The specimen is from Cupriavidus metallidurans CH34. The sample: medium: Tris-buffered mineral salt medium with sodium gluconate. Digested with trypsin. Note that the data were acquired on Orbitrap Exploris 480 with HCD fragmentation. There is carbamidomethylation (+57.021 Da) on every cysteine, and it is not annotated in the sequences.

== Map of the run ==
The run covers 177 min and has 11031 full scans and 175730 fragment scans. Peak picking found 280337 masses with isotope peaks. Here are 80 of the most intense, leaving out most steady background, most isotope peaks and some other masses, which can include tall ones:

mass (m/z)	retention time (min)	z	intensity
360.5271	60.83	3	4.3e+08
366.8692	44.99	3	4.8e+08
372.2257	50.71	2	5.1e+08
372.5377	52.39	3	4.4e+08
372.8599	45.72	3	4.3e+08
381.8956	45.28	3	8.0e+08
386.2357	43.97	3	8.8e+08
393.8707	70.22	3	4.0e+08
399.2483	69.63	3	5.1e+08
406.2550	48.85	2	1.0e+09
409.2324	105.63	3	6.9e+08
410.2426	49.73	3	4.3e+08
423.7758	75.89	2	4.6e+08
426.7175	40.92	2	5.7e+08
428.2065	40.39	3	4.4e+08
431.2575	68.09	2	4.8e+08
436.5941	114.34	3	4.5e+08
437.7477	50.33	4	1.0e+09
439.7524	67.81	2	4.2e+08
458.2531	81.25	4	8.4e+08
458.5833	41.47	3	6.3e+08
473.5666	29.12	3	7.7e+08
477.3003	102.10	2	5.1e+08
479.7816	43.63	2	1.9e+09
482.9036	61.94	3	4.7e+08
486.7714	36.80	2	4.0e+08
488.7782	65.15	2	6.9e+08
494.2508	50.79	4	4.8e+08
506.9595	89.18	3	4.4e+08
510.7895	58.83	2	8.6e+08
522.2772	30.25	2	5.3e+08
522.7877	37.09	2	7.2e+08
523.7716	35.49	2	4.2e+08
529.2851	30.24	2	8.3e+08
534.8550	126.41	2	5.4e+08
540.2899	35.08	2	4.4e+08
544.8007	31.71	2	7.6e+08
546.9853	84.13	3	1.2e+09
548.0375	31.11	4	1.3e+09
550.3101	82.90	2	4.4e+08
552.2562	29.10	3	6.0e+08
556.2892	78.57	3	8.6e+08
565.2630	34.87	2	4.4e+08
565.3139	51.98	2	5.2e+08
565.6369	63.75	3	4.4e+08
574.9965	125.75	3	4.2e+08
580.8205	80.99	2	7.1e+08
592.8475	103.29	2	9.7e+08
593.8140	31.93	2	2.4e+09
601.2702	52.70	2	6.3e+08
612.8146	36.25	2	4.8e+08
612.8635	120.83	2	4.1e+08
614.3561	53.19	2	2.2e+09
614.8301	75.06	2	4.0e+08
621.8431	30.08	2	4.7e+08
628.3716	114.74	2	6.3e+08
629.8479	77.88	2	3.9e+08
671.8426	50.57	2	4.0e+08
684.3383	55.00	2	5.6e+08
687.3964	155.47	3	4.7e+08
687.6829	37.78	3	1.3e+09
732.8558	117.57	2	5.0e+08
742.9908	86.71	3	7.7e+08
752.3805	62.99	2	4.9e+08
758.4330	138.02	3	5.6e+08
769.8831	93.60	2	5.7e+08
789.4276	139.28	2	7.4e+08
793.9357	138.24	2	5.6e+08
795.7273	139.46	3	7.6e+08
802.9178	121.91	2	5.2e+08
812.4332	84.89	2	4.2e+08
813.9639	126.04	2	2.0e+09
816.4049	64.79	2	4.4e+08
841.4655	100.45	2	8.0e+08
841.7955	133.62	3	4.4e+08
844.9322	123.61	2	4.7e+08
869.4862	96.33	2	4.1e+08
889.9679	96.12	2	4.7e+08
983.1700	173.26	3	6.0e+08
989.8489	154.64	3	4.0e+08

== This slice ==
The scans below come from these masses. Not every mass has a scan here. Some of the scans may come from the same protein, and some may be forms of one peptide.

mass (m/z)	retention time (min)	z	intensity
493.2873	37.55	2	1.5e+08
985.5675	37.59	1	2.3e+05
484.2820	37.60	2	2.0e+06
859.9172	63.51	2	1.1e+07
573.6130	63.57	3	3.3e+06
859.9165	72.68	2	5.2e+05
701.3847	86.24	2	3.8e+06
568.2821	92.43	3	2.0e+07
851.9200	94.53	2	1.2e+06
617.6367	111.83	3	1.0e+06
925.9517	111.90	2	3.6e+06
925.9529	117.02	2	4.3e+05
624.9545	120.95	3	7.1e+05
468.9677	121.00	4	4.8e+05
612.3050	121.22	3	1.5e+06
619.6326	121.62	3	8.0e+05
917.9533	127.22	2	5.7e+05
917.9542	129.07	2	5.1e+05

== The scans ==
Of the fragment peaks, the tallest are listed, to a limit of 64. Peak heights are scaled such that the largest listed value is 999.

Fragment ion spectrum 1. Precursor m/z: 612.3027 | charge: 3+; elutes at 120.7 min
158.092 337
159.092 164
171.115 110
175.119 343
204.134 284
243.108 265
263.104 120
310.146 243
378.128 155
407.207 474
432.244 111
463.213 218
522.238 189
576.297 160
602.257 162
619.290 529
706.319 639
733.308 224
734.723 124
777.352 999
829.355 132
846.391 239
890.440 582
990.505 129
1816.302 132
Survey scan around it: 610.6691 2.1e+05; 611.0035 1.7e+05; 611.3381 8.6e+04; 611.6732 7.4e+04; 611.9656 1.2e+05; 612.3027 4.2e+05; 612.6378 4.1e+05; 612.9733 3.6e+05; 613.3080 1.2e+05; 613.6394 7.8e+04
Suggested sequence: AGNLDFDIVIASPDTMR
Match probability: 99%
Close rivals: none in contention
Peak annotations: y1-17 (158.092); y1 (175.119); b3 (243.108); DF internal (263.104); y5(2+) (310.146); DFD internal (378.128); y3 (407.207); y4 (522.238); y5-17 (602.257); y5 (619.290); y6 (706.319); b7 (733.308); y7 (777.352); b8 (846.391); y8 (890.440)

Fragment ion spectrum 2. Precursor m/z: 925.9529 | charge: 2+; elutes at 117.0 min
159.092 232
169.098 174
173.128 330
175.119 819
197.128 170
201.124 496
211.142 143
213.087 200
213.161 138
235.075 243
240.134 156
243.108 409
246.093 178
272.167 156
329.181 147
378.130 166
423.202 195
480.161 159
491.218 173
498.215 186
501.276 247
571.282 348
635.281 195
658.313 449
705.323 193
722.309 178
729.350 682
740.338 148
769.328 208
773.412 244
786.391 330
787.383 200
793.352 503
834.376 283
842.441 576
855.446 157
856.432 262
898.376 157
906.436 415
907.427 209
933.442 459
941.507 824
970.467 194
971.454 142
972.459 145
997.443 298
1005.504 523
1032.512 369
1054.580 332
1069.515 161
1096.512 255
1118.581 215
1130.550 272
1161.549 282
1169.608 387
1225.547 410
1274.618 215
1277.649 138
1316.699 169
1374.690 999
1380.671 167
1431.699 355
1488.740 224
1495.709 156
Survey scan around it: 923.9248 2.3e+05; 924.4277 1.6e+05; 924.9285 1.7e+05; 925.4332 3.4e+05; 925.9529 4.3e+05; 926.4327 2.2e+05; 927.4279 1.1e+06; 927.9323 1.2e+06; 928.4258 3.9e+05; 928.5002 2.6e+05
Relative to scan 1, this peptide measures about 16.00 Da heavier. Shared peaks include scan 1's b3 and y1. Shifted by that mass: that scan's y3 to 423.202, y5 to 635.281, y6 to 722.309, y7 to 793.352, y8 to 906.436.
Suggested sequence: AGNLDFDIVIASPDTM(ox)R
Match probability: 99%
Close rivals: none in contention
Peak annotations: y1 (175.119); b3 (243.108); DFD internal (378.130); y3 (423.202); y5-64 (571.282); y5 (635.281); y6-64 (658.313); y6 (722.309); y7-64 (729.350); y7 (793.352); y8-64 (842.441); y8 (906.436); y9-64 (941.507); y9 (1005.504); y10 (1118.581); y11-64 (1169.608); y12 (1380.671); y13 (1495.709)

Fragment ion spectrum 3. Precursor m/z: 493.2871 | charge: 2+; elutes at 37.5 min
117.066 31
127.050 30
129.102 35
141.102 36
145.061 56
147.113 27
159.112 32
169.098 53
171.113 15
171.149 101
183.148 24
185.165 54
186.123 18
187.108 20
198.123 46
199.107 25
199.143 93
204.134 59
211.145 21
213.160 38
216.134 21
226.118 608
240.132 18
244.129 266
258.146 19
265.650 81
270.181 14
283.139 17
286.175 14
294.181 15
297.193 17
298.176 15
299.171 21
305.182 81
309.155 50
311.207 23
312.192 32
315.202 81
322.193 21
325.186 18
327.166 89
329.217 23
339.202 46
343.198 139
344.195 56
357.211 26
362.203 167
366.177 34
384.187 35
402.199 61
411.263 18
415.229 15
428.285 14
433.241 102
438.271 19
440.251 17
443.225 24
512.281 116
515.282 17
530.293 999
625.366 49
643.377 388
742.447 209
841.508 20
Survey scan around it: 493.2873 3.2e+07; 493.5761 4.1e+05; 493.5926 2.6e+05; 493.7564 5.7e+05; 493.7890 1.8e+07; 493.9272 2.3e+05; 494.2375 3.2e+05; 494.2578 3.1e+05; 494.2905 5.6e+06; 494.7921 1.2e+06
Suggested sequence: GSVVLPAGTGK
Match probability: 99%
Close rivals: none in contention
Peak annotations: a2 (117.066); b2-18 (127.050); y1-18 (129.102); PA-28 internal (141.102); b2 (145.061); y1 (147.113); PA internal (169.098); VV-28 internal (171.149); LP-28 internal (183.148); VL-28 internal (185.165); y2-18 (186.123); y2-17 (187.108); VV internal (199.143); y2 (204.134); LP internal (211.145); VL internal (213.160); a3 (216.134); b3-18 (226.118); b3 (244.129); y6(2+) (265.650); SVV internal (286.175); y3 (305.182); a4 (315.202); y7(2+) (322.193); b4-18 (325.186); PAGT internal (327.166); LPAG internal (339.202); b4 (343.198); y4-18 (344.195); y4 (362.203); PAGTG internal (384.187); y5-18 (415.229); y5 (433.241); b5-18 (438.271); y6-18 (512.281); y6 (530.293); y7-18 (625.366); y7 (643.377); y8 (742.447); y9 (841.508)

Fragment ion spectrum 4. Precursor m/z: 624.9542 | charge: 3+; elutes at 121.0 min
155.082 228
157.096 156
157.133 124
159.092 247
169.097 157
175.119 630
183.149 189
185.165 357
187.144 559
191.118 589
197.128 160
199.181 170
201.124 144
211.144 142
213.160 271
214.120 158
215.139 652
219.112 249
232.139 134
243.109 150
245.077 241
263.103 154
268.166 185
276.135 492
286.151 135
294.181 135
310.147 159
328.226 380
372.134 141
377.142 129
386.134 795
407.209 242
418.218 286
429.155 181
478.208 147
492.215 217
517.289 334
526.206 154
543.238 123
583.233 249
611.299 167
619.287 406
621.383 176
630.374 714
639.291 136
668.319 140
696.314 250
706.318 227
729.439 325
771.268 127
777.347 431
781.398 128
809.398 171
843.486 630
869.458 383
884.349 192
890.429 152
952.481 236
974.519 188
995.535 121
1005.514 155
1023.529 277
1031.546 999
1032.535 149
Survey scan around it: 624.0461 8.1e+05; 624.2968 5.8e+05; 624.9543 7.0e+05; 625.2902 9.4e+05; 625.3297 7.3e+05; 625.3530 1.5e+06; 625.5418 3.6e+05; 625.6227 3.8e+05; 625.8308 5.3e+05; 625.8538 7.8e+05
Relative to scan 1, the neutral mass is about 37.95 Da heavier. Recurring here: that scan's b3, y1, y3, y5, y5(2+), y6, y7 and y8. Moved by the same mass: that scan's b7 to 771.268, b8 to 884.349.
Suggested sequence: AGNLDFDIVIASPDTMR plus a calcium ion in place of two protons (+37.947 Da), site not determined
Match probability: 90%
Close rivals: none in contention
Peak annotations: y1 (175.119); b3 (243.109); y5(2+) (310.147); y3 (407.209); y5 (619.287); y6 (706.318); b7 (771.268); y7 (777.347); b8 (884.349); y8 (890.429)

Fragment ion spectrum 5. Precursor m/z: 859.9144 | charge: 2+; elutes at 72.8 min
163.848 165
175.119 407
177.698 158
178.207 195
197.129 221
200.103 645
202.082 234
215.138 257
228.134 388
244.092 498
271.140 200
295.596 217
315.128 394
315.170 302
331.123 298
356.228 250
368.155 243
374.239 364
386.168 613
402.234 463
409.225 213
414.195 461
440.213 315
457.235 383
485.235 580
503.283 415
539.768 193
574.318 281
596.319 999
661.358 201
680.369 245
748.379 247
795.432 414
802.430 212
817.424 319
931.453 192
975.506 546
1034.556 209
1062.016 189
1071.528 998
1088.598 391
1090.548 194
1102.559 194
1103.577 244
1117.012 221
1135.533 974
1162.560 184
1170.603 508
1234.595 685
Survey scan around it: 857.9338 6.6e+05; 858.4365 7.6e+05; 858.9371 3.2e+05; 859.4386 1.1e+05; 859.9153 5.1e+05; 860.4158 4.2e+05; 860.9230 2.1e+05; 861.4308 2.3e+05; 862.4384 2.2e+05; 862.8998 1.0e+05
Suggested sequence: AAGADVVGM(ox)EDLAEQVK
Match probability: 99%
Close rivals: none in contention
Peak annotations: b3 (200.103); GAD internal (244.092); b4 (271.140); AGAD internal (315.128); y3-18 (356.228); b5-18 (368.155); y3 (374.239); b5 (386.168); y8-18(2+) (457.235); b6 (485.235); y4 (503.283); y5 (574.318); y7 (802.430); y10-64 (1071.528); y10 (1135.533); y11-64 (1170.603); y11 (1234.595)

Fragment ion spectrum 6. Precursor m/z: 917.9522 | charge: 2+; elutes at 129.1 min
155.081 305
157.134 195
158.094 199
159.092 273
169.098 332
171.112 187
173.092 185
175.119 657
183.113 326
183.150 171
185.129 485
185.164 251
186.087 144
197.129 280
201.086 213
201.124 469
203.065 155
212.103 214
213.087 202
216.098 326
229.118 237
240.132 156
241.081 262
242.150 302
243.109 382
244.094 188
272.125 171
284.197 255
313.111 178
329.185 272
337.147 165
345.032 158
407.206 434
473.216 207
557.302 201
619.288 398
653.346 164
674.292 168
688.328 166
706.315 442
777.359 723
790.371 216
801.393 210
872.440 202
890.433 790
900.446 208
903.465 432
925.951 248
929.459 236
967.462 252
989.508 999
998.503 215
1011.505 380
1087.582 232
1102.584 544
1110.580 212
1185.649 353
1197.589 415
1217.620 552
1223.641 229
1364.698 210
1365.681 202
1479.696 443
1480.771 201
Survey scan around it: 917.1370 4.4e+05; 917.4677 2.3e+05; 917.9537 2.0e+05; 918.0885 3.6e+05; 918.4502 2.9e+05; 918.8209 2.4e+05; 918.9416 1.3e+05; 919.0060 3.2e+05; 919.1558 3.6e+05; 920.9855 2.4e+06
The same neutral mass as scan 1, in a different charge state, but 8 min later. Recurring here: scan 1's b3, y1, y3, y5, y6, y7 and y8.
Suggested sequence: AGNLDFDIVIASPDTMR
Match probability: 99%
Close rivals: none in contention
Peak annotations: y1-17 (158.094); y1 (175.119); b3 (243.109); VIA internal (284.197); y3 (407.206); y5 (619.288); y6 (706.315); y7 (777.359); y8-18 (872.440); y8 (890.433); y9 (989.508); y10 (1102.584); y11 (1217.620); y12 (1364.698); y13 (1479.696)

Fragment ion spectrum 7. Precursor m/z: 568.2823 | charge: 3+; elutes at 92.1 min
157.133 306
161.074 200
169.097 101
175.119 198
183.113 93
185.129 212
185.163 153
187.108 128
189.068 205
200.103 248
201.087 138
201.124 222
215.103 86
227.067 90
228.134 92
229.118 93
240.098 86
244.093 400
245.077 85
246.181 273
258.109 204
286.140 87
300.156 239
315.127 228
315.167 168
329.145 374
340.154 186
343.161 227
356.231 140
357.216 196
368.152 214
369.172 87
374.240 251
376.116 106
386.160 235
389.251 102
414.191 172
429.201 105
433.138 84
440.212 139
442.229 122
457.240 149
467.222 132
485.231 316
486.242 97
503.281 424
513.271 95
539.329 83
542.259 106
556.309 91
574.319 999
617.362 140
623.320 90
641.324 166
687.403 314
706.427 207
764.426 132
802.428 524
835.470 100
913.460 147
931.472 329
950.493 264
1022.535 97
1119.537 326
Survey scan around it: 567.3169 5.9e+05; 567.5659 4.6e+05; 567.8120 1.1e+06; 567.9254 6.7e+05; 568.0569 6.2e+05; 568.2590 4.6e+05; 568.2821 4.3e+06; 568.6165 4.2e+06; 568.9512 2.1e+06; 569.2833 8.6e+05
Relative to scan 5, the neutral mass is about 15.99 Da lighter. The peaks in common include that scan's b3, b6, y3, y4, y5 and y7. Shifted by that mass: that scan's y10 to 1119.537.
Suggested sequence: AAGADVVGMEDLAEQVK
Match probability: 99%
Close rivals: none in contention
Peak annotations: LA-28 internal (157.133); GM-28 internal (161.074); LA internal (185.129); DV-28 internal (187.108); GM internal (189.068); b3 (200.103); AE internal (201.087); DL-28 internal (201.124); DV internal (215.103); ED-18 internal (227.067); QV internal (228.134); DL internal (229.118); EQ-18 internal (240.098); GAD internal (244.093); ED internal (245.077); y2 (246.181); EQ internal (258.109); ADV internal (286.140); DLA internal (300.156); AGAD internal (315.127); AEQ internal (329.145); GADV internal (343.161); y3-18 (356.231); y3-17 (357.216); b5-18 (368.152); y3 (374.240); MED internal (376.116); GMED internal (433.138); LAEQ internal (442.229); y8-18(2+) (457.240); b6-18 (467.222); b6 (485.231); y4 (503.281); y5-18 (556.309); y5 (574.319); b8-18 (623.320); b8 (641.324); y6 (687.403); y7 (802.428); y8-18 (913.460); y8 (931.472); y10 (1119.537)

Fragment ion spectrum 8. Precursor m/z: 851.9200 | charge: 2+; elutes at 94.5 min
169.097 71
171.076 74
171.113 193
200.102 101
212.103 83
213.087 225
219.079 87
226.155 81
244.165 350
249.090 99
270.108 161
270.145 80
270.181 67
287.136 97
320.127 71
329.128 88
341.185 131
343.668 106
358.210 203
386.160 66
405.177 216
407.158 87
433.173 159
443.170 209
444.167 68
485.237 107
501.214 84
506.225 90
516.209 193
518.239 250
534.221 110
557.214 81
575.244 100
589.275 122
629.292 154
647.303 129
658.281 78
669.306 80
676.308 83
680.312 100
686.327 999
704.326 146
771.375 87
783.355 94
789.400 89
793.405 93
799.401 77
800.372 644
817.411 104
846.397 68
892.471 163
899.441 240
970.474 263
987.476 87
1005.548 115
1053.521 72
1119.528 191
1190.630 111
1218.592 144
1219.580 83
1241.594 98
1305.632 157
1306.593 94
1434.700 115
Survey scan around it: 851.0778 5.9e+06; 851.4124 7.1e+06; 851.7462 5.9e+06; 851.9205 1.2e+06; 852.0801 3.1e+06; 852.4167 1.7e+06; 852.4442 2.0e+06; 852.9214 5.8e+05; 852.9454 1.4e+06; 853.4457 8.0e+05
The same neutral mass as scan 7, at another charge, but 2 min later. The peaks in common include that scan's b3, b6 and y10.
Suggested sequence: AAGADVVGMEDLAEQVK
Match probability: 90%
Close rivals: none in contention
Peak annotations: b3 (200.102); b5 (386.160); b6 (485.237); y10 (1119.528); y11 (1218.592)
Likely co-fragmented peptide: AAPDGYTIGISTVSTM(ox)AVNPACNPK, charge 3, m/z 851.08; its peaks: y2 (244.165); y4 (518.239); b6 (575.244); y5 (589.275); y6 (686.327); y7 (800.372); b9 (846.397); y8 (899.441); y9 (970.474); b15 (1434.700)

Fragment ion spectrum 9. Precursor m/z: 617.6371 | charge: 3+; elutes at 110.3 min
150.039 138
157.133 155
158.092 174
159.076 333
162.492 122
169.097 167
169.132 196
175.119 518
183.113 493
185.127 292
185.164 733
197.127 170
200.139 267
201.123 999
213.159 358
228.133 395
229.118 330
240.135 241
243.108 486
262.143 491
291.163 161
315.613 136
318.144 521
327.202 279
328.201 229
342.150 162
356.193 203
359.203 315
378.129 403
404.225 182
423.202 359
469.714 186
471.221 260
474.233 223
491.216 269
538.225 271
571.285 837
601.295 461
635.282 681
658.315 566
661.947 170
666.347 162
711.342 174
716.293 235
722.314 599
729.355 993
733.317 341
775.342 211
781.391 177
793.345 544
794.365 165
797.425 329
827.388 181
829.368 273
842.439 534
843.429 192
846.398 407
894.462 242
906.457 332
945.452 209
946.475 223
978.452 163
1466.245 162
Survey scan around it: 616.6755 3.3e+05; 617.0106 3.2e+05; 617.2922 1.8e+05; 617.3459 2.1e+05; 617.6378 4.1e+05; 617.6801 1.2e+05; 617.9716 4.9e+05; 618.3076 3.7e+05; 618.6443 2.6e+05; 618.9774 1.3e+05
Same neutral mass as scan 2, at another charge, but 7 min earlier. Shared peaks include scan 2's b3, y1, y3, y5, y6 and y7.
Suggested sequence: AGNLDFDIVIASPDTM(ox)R
Match probability: 99%
Close rivals: none in contention
Peak annotations: y1-17 (158.092); y1 (175.119); b3 (243.108); y5(2+) (318.144); b4 (356.193); y3-64 (359.203); DFD internal (378.129); y3 (423.202); b5 (471.221); y4-64 (474.233); LDFD internal (491.216); y4 (538.225); y5-64 (571.285); y5 (635.282); y6-64 (658.315); b7-17 (716.293); y6 (722.314); y7-64 (729.355); b7 (733.317); y7-18 (775.342); y7 (793.345); b8-17 (829.368); y8-64 (842.439); b8 (846.398)

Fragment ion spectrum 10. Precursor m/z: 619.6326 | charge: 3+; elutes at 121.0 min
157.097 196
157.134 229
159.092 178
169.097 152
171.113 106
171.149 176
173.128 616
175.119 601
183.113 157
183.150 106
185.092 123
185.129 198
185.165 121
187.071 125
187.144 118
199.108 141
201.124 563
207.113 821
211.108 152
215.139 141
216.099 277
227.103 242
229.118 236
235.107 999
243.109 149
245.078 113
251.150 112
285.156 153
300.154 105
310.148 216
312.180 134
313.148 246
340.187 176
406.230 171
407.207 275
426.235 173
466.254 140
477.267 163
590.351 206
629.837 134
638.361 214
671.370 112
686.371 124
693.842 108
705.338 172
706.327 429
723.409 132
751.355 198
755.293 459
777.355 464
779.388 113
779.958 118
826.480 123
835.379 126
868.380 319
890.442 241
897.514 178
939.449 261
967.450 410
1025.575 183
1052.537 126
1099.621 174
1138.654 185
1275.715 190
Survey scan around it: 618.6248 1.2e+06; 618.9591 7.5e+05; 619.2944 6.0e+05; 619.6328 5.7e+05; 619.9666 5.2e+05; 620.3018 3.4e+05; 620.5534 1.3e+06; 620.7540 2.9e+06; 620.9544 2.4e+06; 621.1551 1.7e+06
Relative to scan 6, the neutral mass is about 21.99 Da heavier. Shared peaks include that scan's b3, y1, y3, y6, y7 and y8.
Suggested sequence: AGNLDFDIVIASPDTMR + a sodium ion in place of a proton (+21.982 Da) (site open)
Match probability: 90%
Close rivals: none in contention
Peak annotations: y1 (175.119); b3 (243.109); GNL internal (285.156); y5(2+) (310.148); y3 (407.207); y12(2+) (693.842); y6 (706.327); y13(2+) (751.355); b7 (755.293); y7 (777.355); b8 (868.380); y8 (890.442); a9 (939.449); b9 (967.450)

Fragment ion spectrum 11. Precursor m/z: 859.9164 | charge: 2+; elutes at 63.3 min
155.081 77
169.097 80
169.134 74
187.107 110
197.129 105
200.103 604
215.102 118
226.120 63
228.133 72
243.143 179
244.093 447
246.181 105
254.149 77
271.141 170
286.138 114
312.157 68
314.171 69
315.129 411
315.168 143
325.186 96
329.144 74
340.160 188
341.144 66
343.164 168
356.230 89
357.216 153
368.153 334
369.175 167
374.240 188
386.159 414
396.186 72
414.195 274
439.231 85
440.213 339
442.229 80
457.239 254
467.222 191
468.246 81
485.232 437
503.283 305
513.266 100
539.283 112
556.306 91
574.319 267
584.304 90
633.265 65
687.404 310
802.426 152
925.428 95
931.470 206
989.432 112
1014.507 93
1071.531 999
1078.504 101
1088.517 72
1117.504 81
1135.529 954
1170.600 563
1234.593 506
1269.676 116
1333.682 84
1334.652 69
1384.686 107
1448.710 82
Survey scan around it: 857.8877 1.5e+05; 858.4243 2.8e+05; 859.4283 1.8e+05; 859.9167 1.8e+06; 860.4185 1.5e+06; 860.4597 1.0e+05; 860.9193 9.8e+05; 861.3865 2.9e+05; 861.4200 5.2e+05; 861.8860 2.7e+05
The same precursor as scan 5, but 9 min earlier. Shared peaks include scan 5's b4, b6, y3, y4, y5, y7, y10 and y11.
Suggested sequence: AAGADVVGM(ox)EDLAEQVK
Match probability: 99%
Close rivals: none in contention
Peak annotations: DV-28 internal (187.107); b3 (200.103); DV internal (215.102); QV internal (228.133); a4 (243.143); GAD internal (244.093); y2 (246.181); b4 (271.141); ADV internal (286.138); DVV internal (314.171); AGAD internal (315.129); AEQ internal (329.144); GADV internal (343.164); y3-18 (356.230); y3-17 (357.216); b5-18 (368.153); y3 (374.240); LAEQ internal (442.229); y8-18(2+) (457.239); b6-18 (467.222); b6 (485.232); y4 (503.283); y5-18 (556.306); y5 (574.319); b7 (584.304); y6 (687.404); y7 (802.426); y8 (931.470); y9-64 (1014.507); y10-64 (1071.531); y9 (1078.504); y10 (1135.529); y11-64 (1170.600); y11 (1234.593); y12-64 (1269.676); y13-64 (1384.686); y13 (1448.710)

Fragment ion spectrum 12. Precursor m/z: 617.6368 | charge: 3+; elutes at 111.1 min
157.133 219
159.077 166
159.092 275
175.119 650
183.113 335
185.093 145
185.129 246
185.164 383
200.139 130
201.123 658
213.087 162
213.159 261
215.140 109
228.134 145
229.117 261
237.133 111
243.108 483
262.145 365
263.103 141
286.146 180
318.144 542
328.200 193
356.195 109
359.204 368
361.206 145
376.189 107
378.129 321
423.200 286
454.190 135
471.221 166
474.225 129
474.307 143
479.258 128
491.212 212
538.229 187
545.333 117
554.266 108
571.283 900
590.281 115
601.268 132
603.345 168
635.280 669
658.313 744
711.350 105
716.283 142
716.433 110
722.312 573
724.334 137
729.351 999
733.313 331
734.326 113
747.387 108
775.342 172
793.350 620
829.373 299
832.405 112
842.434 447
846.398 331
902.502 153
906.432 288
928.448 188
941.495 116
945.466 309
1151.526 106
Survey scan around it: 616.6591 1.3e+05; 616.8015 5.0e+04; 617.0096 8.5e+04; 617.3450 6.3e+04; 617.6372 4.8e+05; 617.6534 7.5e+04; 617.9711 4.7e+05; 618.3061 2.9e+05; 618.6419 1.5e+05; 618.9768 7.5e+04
Same precursor as scan 9. Shared peaks include scan 9's b8, y1, y3, y4, y5, y5(2+), y6 and y7.
Suggested sequence: AGNLDFDIVIASPDTM(ox)R
Match probability: 99%
Close rivals: none in contention
Peak annotations: y1 (175.119); b3 (243.108); y5-64(2+) (286.146); y5(2+) (318.144); a4 (328.200); b4 (356.195); y3-64 (359.204); LDF internal (376.189); DFD internal (378.129); y3 (423.200); b5-17 (454.190); b5 (471.221); LDFD internal (491.212); y4 (538.229); y5-64 (571.283); y5 (635.280); y6-64 (658.313); b7-17 (716.283); y6 (722.312); y7-64 (729.351); b7 (733.313); y7-18 (775.342); y7 (793.350); b8-17 (829.373); y8-64 (842.434); b8 (846.398); y8 (906.432); b9-17 (928.448); b9 (945.466)

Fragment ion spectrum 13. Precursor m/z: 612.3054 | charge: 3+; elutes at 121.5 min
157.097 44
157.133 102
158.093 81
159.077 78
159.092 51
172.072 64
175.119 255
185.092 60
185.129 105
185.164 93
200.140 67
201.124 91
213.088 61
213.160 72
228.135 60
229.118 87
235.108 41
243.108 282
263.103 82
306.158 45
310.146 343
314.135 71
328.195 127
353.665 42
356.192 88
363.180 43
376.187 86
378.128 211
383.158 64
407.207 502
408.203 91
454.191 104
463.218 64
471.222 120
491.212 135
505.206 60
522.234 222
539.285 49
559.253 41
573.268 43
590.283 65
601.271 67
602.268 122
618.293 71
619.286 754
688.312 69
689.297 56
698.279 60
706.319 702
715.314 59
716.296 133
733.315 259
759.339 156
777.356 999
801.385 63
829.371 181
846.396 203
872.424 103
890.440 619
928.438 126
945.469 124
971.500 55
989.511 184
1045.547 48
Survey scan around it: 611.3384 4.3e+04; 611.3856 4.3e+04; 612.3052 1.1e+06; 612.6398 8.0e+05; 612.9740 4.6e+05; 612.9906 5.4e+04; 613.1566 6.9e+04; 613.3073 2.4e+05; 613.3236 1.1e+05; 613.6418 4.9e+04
Same neutral mass as scan 6, in a different charge state, but 8 min earlier. Recurring here: that scan's b3, y1, y3, y5, y6, y7, y8 and y9.
Suggested sequence: AGNLDFDIVIASPDTMR
Match probability: 99%
Close rivals: none in contention
Peak annotations: SP-28 internal (157.097); IA-28 internal (157.133); y1-17 (158.093); AS internal (159.077); GN internal (172.072); y1 (175.119); SP internal (185.092); IA internal (185.129); IV-28 internal (185.164); NL-28 internal (200.140); LD-28 internal (201.124); PD internal (213.088); IV internal (213.160); NL internal (228.135); LD internal (229.118); DF-28 internal (235.108); b3 (243.108); DF internal (263.103); y2 (306.158); y5(2+) (310.146); PDT internal (314.135); y6(2+) (353.665); b4 (356.192); LDF internal (376.187); DFD internal (378.128); y3 (407.207); b5-17 (454.191); b5 (471.222); LDFD internal (491.212); y4-17 (505.206); y4 (522.234); b6 (618.293); y5 (619.286); y6-18 (688.312); y6-17 (689.297); y6 (706.319); b7 (733.315); y7-18 (759.339); y7 (777.356); b8-17 (829.371); b8 (846.396); y8-18 (872.424); y8 (890.440); b9-17 (928.438); b9 (945.469); y9-18 (971.500); y9 (989.511)

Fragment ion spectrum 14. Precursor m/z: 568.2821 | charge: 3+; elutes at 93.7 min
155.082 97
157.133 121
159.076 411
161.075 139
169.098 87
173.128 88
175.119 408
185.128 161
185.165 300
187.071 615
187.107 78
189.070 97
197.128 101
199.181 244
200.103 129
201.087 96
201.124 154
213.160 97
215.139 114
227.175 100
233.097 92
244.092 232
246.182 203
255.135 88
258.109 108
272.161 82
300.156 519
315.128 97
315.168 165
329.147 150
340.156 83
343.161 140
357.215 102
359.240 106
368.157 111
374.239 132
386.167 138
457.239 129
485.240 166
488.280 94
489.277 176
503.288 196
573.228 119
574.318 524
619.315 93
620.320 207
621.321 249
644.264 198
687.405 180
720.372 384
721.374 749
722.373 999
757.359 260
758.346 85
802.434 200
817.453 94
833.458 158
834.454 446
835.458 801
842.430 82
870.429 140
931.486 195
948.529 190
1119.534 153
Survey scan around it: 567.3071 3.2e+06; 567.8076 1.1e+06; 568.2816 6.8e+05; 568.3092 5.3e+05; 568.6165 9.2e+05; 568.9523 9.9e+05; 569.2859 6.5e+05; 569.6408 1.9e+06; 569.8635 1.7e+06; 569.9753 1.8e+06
Same precursor as scan 7, but 2 min later. The peaks in common include that scan's y2, y3, y4, y5, y6, y7, y8 and y10.
Suggested sequence: AAGADVVGMEDLAEQVK
Match probability: 99%
Close rivals: none in contention
Peak annotations: b3 (200.103); y2 (246.182); y3-17 (357.215); b5-18 (368.157); y3 (374.239); b5 (386.167); y8-18(2+) (457.239); b6 (485.240); y4 (503.288); y5 (574.318); y6 (687.405); y7 (802.434); y8 (931.486); y10 (1119.534)
Likely co-fragmented peptide: DALLTMELAR, charge 2, m/z 566.81; its peaks: y1 (175.119); b2 (187.071); b3 (300.156); y3 (359.240); y4 (488.280); y6 (720.372); y7 (833.458)

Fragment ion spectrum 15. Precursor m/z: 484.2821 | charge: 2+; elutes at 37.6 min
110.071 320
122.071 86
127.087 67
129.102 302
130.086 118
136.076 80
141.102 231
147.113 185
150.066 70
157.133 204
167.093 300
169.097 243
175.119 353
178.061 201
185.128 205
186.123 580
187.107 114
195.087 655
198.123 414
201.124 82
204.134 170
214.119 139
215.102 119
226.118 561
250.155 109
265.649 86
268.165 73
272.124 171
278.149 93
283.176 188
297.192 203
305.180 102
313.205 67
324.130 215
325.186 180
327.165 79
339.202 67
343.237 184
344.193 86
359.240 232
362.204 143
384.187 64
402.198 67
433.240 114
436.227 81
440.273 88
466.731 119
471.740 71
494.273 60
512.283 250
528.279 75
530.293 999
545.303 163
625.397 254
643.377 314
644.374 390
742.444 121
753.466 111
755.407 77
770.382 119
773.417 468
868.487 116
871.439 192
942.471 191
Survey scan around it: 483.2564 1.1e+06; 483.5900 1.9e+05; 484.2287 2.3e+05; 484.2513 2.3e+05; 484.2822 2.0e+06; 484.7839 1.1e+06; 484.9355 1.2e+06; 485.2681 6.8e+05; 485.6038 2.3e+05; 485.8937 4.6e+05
Relative to scan 3, the neutral mass is about 18.01 Da lighter. Recurring here: scan 3's y2, y3, y4, y5, y6, y6(2+), y7 and y8. Moved by the same mass: that scan's b3 to 226.118, b4 to 325.186.
Suggested sequence: GS(-h2o)VVLPAGTGK
Match probability: 85%
Close rivals: none in contention
Peak annotations: y1-18 (129.102); y1-17 (130.086); y1 (147.113); y2-18 (186.123); y2-17 (187.107); a3 (198.123); y2 (204.134); b3 (226.118); S(-h2o)VV-18 internal (250.155); y6(2+) (265.649); S(-h2o)VV internal (268.165); a4 (297.192); y3 (305.180); b4 (325.186); PAGT internal (327.165); LPAG internal (339.202); y4-18 (344.193); y4 (362.204); PAGTG internal (384.187); y5 (433.240); y6-18 (512.283); y6 (530.293); y7 (643.377); y8 (742.444)

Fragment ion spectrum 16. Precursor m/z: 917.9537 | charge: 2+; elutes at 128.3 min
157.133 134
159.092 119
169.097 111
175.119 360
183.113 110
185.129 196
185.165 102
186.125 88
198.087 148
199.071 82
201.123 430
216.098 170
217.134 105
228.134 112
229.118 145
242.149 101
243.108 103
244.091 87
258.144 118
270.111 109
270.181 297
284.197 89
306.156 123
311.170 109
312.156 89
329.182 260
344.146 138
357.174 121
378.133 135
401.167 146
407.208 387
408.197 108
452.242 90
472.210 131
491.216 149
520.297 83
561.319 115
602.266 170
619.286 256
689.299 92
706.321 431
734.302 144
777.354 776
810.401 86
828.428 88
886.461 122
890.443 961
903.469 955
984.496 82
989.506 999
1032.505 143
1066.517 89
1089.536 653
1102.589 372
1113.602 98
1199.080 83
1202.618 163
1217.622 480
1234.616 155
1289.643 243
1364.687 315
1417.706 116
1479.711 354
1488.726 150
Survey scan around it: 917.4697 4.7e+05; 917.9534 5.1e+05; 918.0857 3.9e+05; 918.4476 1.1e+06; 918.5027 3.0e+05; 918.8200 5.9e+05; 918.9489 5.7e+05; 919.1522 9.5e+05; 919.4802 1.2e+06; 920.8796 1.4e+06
The same neutral mass as scan 13, in a different charge state, but 7 min later. Shared peaks include scan 13's y1, y2, y3, y5, y6, y7, y8 and y9.
Suggested sequence: AGNLDFDIVIASPDTMR
Match probability: 99%
Close rivals: none in contention
Peak annotations: IA-28 internal (157.133); y1 (175.119); IA internal (185.129); LD-28 internal (201.123); NL internal (228.134); LD internal (229.118); b3 (243.108); VIA internal (284.197); y2 (306.156); SPDT internal (401.167); y3 (407.208); LDFD internal (491.216); y5 (619.286); y6 (706.321); y7 (777.354); y8 (890.443); y9 (989.506); y10 (1102.589); y11 (1217.622); y12 (1364.687); y13 (1479.711)
Likely co-fragmented peptide: GVLVNSGEAVGVIAAQSIGEPGTQLTMR, charge 3, m/z 918.82; its peaks: b3 (270.181); y8 (903.469); y9 (1032.505); y10 (1089.536); y11 (1202.618); y12 (1289.643); y13 (1417.706)

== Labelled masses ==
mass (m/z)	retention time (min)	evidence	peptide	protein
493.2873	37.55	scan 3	GSVVLPAGTGK	rplA
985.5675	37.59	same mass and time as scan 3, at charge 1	GSVVLPAGTGK	rplA
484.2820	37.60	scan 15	GS(-h2o)VVLPAGTGK	rplA
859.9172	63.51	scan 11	AAGADVVGM(ox)EDLAEQVK	rplA
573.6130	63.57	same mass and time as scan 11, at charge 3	AAGADVVGM(ox)EDLAEQVK	rplA
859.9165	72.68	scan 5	AAGADVVGM(ox)EDLAEQVK	rplA
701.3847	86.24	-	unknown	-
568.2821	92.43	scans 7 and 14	AAGADVVGMEDLAEQVK	rplA
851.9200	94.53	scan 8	AAGADVVGMEDLAEQVK	rplA
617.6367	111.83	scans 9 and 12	AGNLDFDIVIASPDTM(ox)R	rplA
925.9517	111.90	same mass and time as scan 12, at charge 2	AGNLDFDIVIASPDTM(ox)R	rplA
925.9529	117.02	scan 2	AGNLDFDIVIASPDTM(ox)R	rplA
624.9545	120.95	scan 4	AGNLDFDIVIASPDTMR and a calcium ion in place of two protons (+37.947 Da), position not fixed by the fragments	rplA
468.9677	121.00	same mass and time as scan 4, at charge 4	AGNLDFDIVIASPDTMR with a calcium ion in place of two protons (+37.947 Da); the site is not settled	rplA
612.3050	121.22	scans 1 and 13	AGNLDFDIVIASPDTMR	rplA
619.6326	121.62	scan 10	AGNLDFDIVIASPDTMR plus a sodium ion in place of a proton (+21.982 Da), site not determined	rplA
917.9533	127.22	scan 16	AGNLDFDIVIASPDTMR	rplA
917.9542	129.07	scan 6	AGNLDFDIVIASPDTMR	rplA

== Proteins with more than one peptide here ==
- Scans 1, 2, 3, 4, 5, 6, 7, 8, 9, 10, 11, 12, 13, 14, 15 and 16: 3 peptides of Large ribosomal subunit protein uL1 (rplA, Q1LI17). These scans cover residues 61-71 and 89-122 of its 231 residues.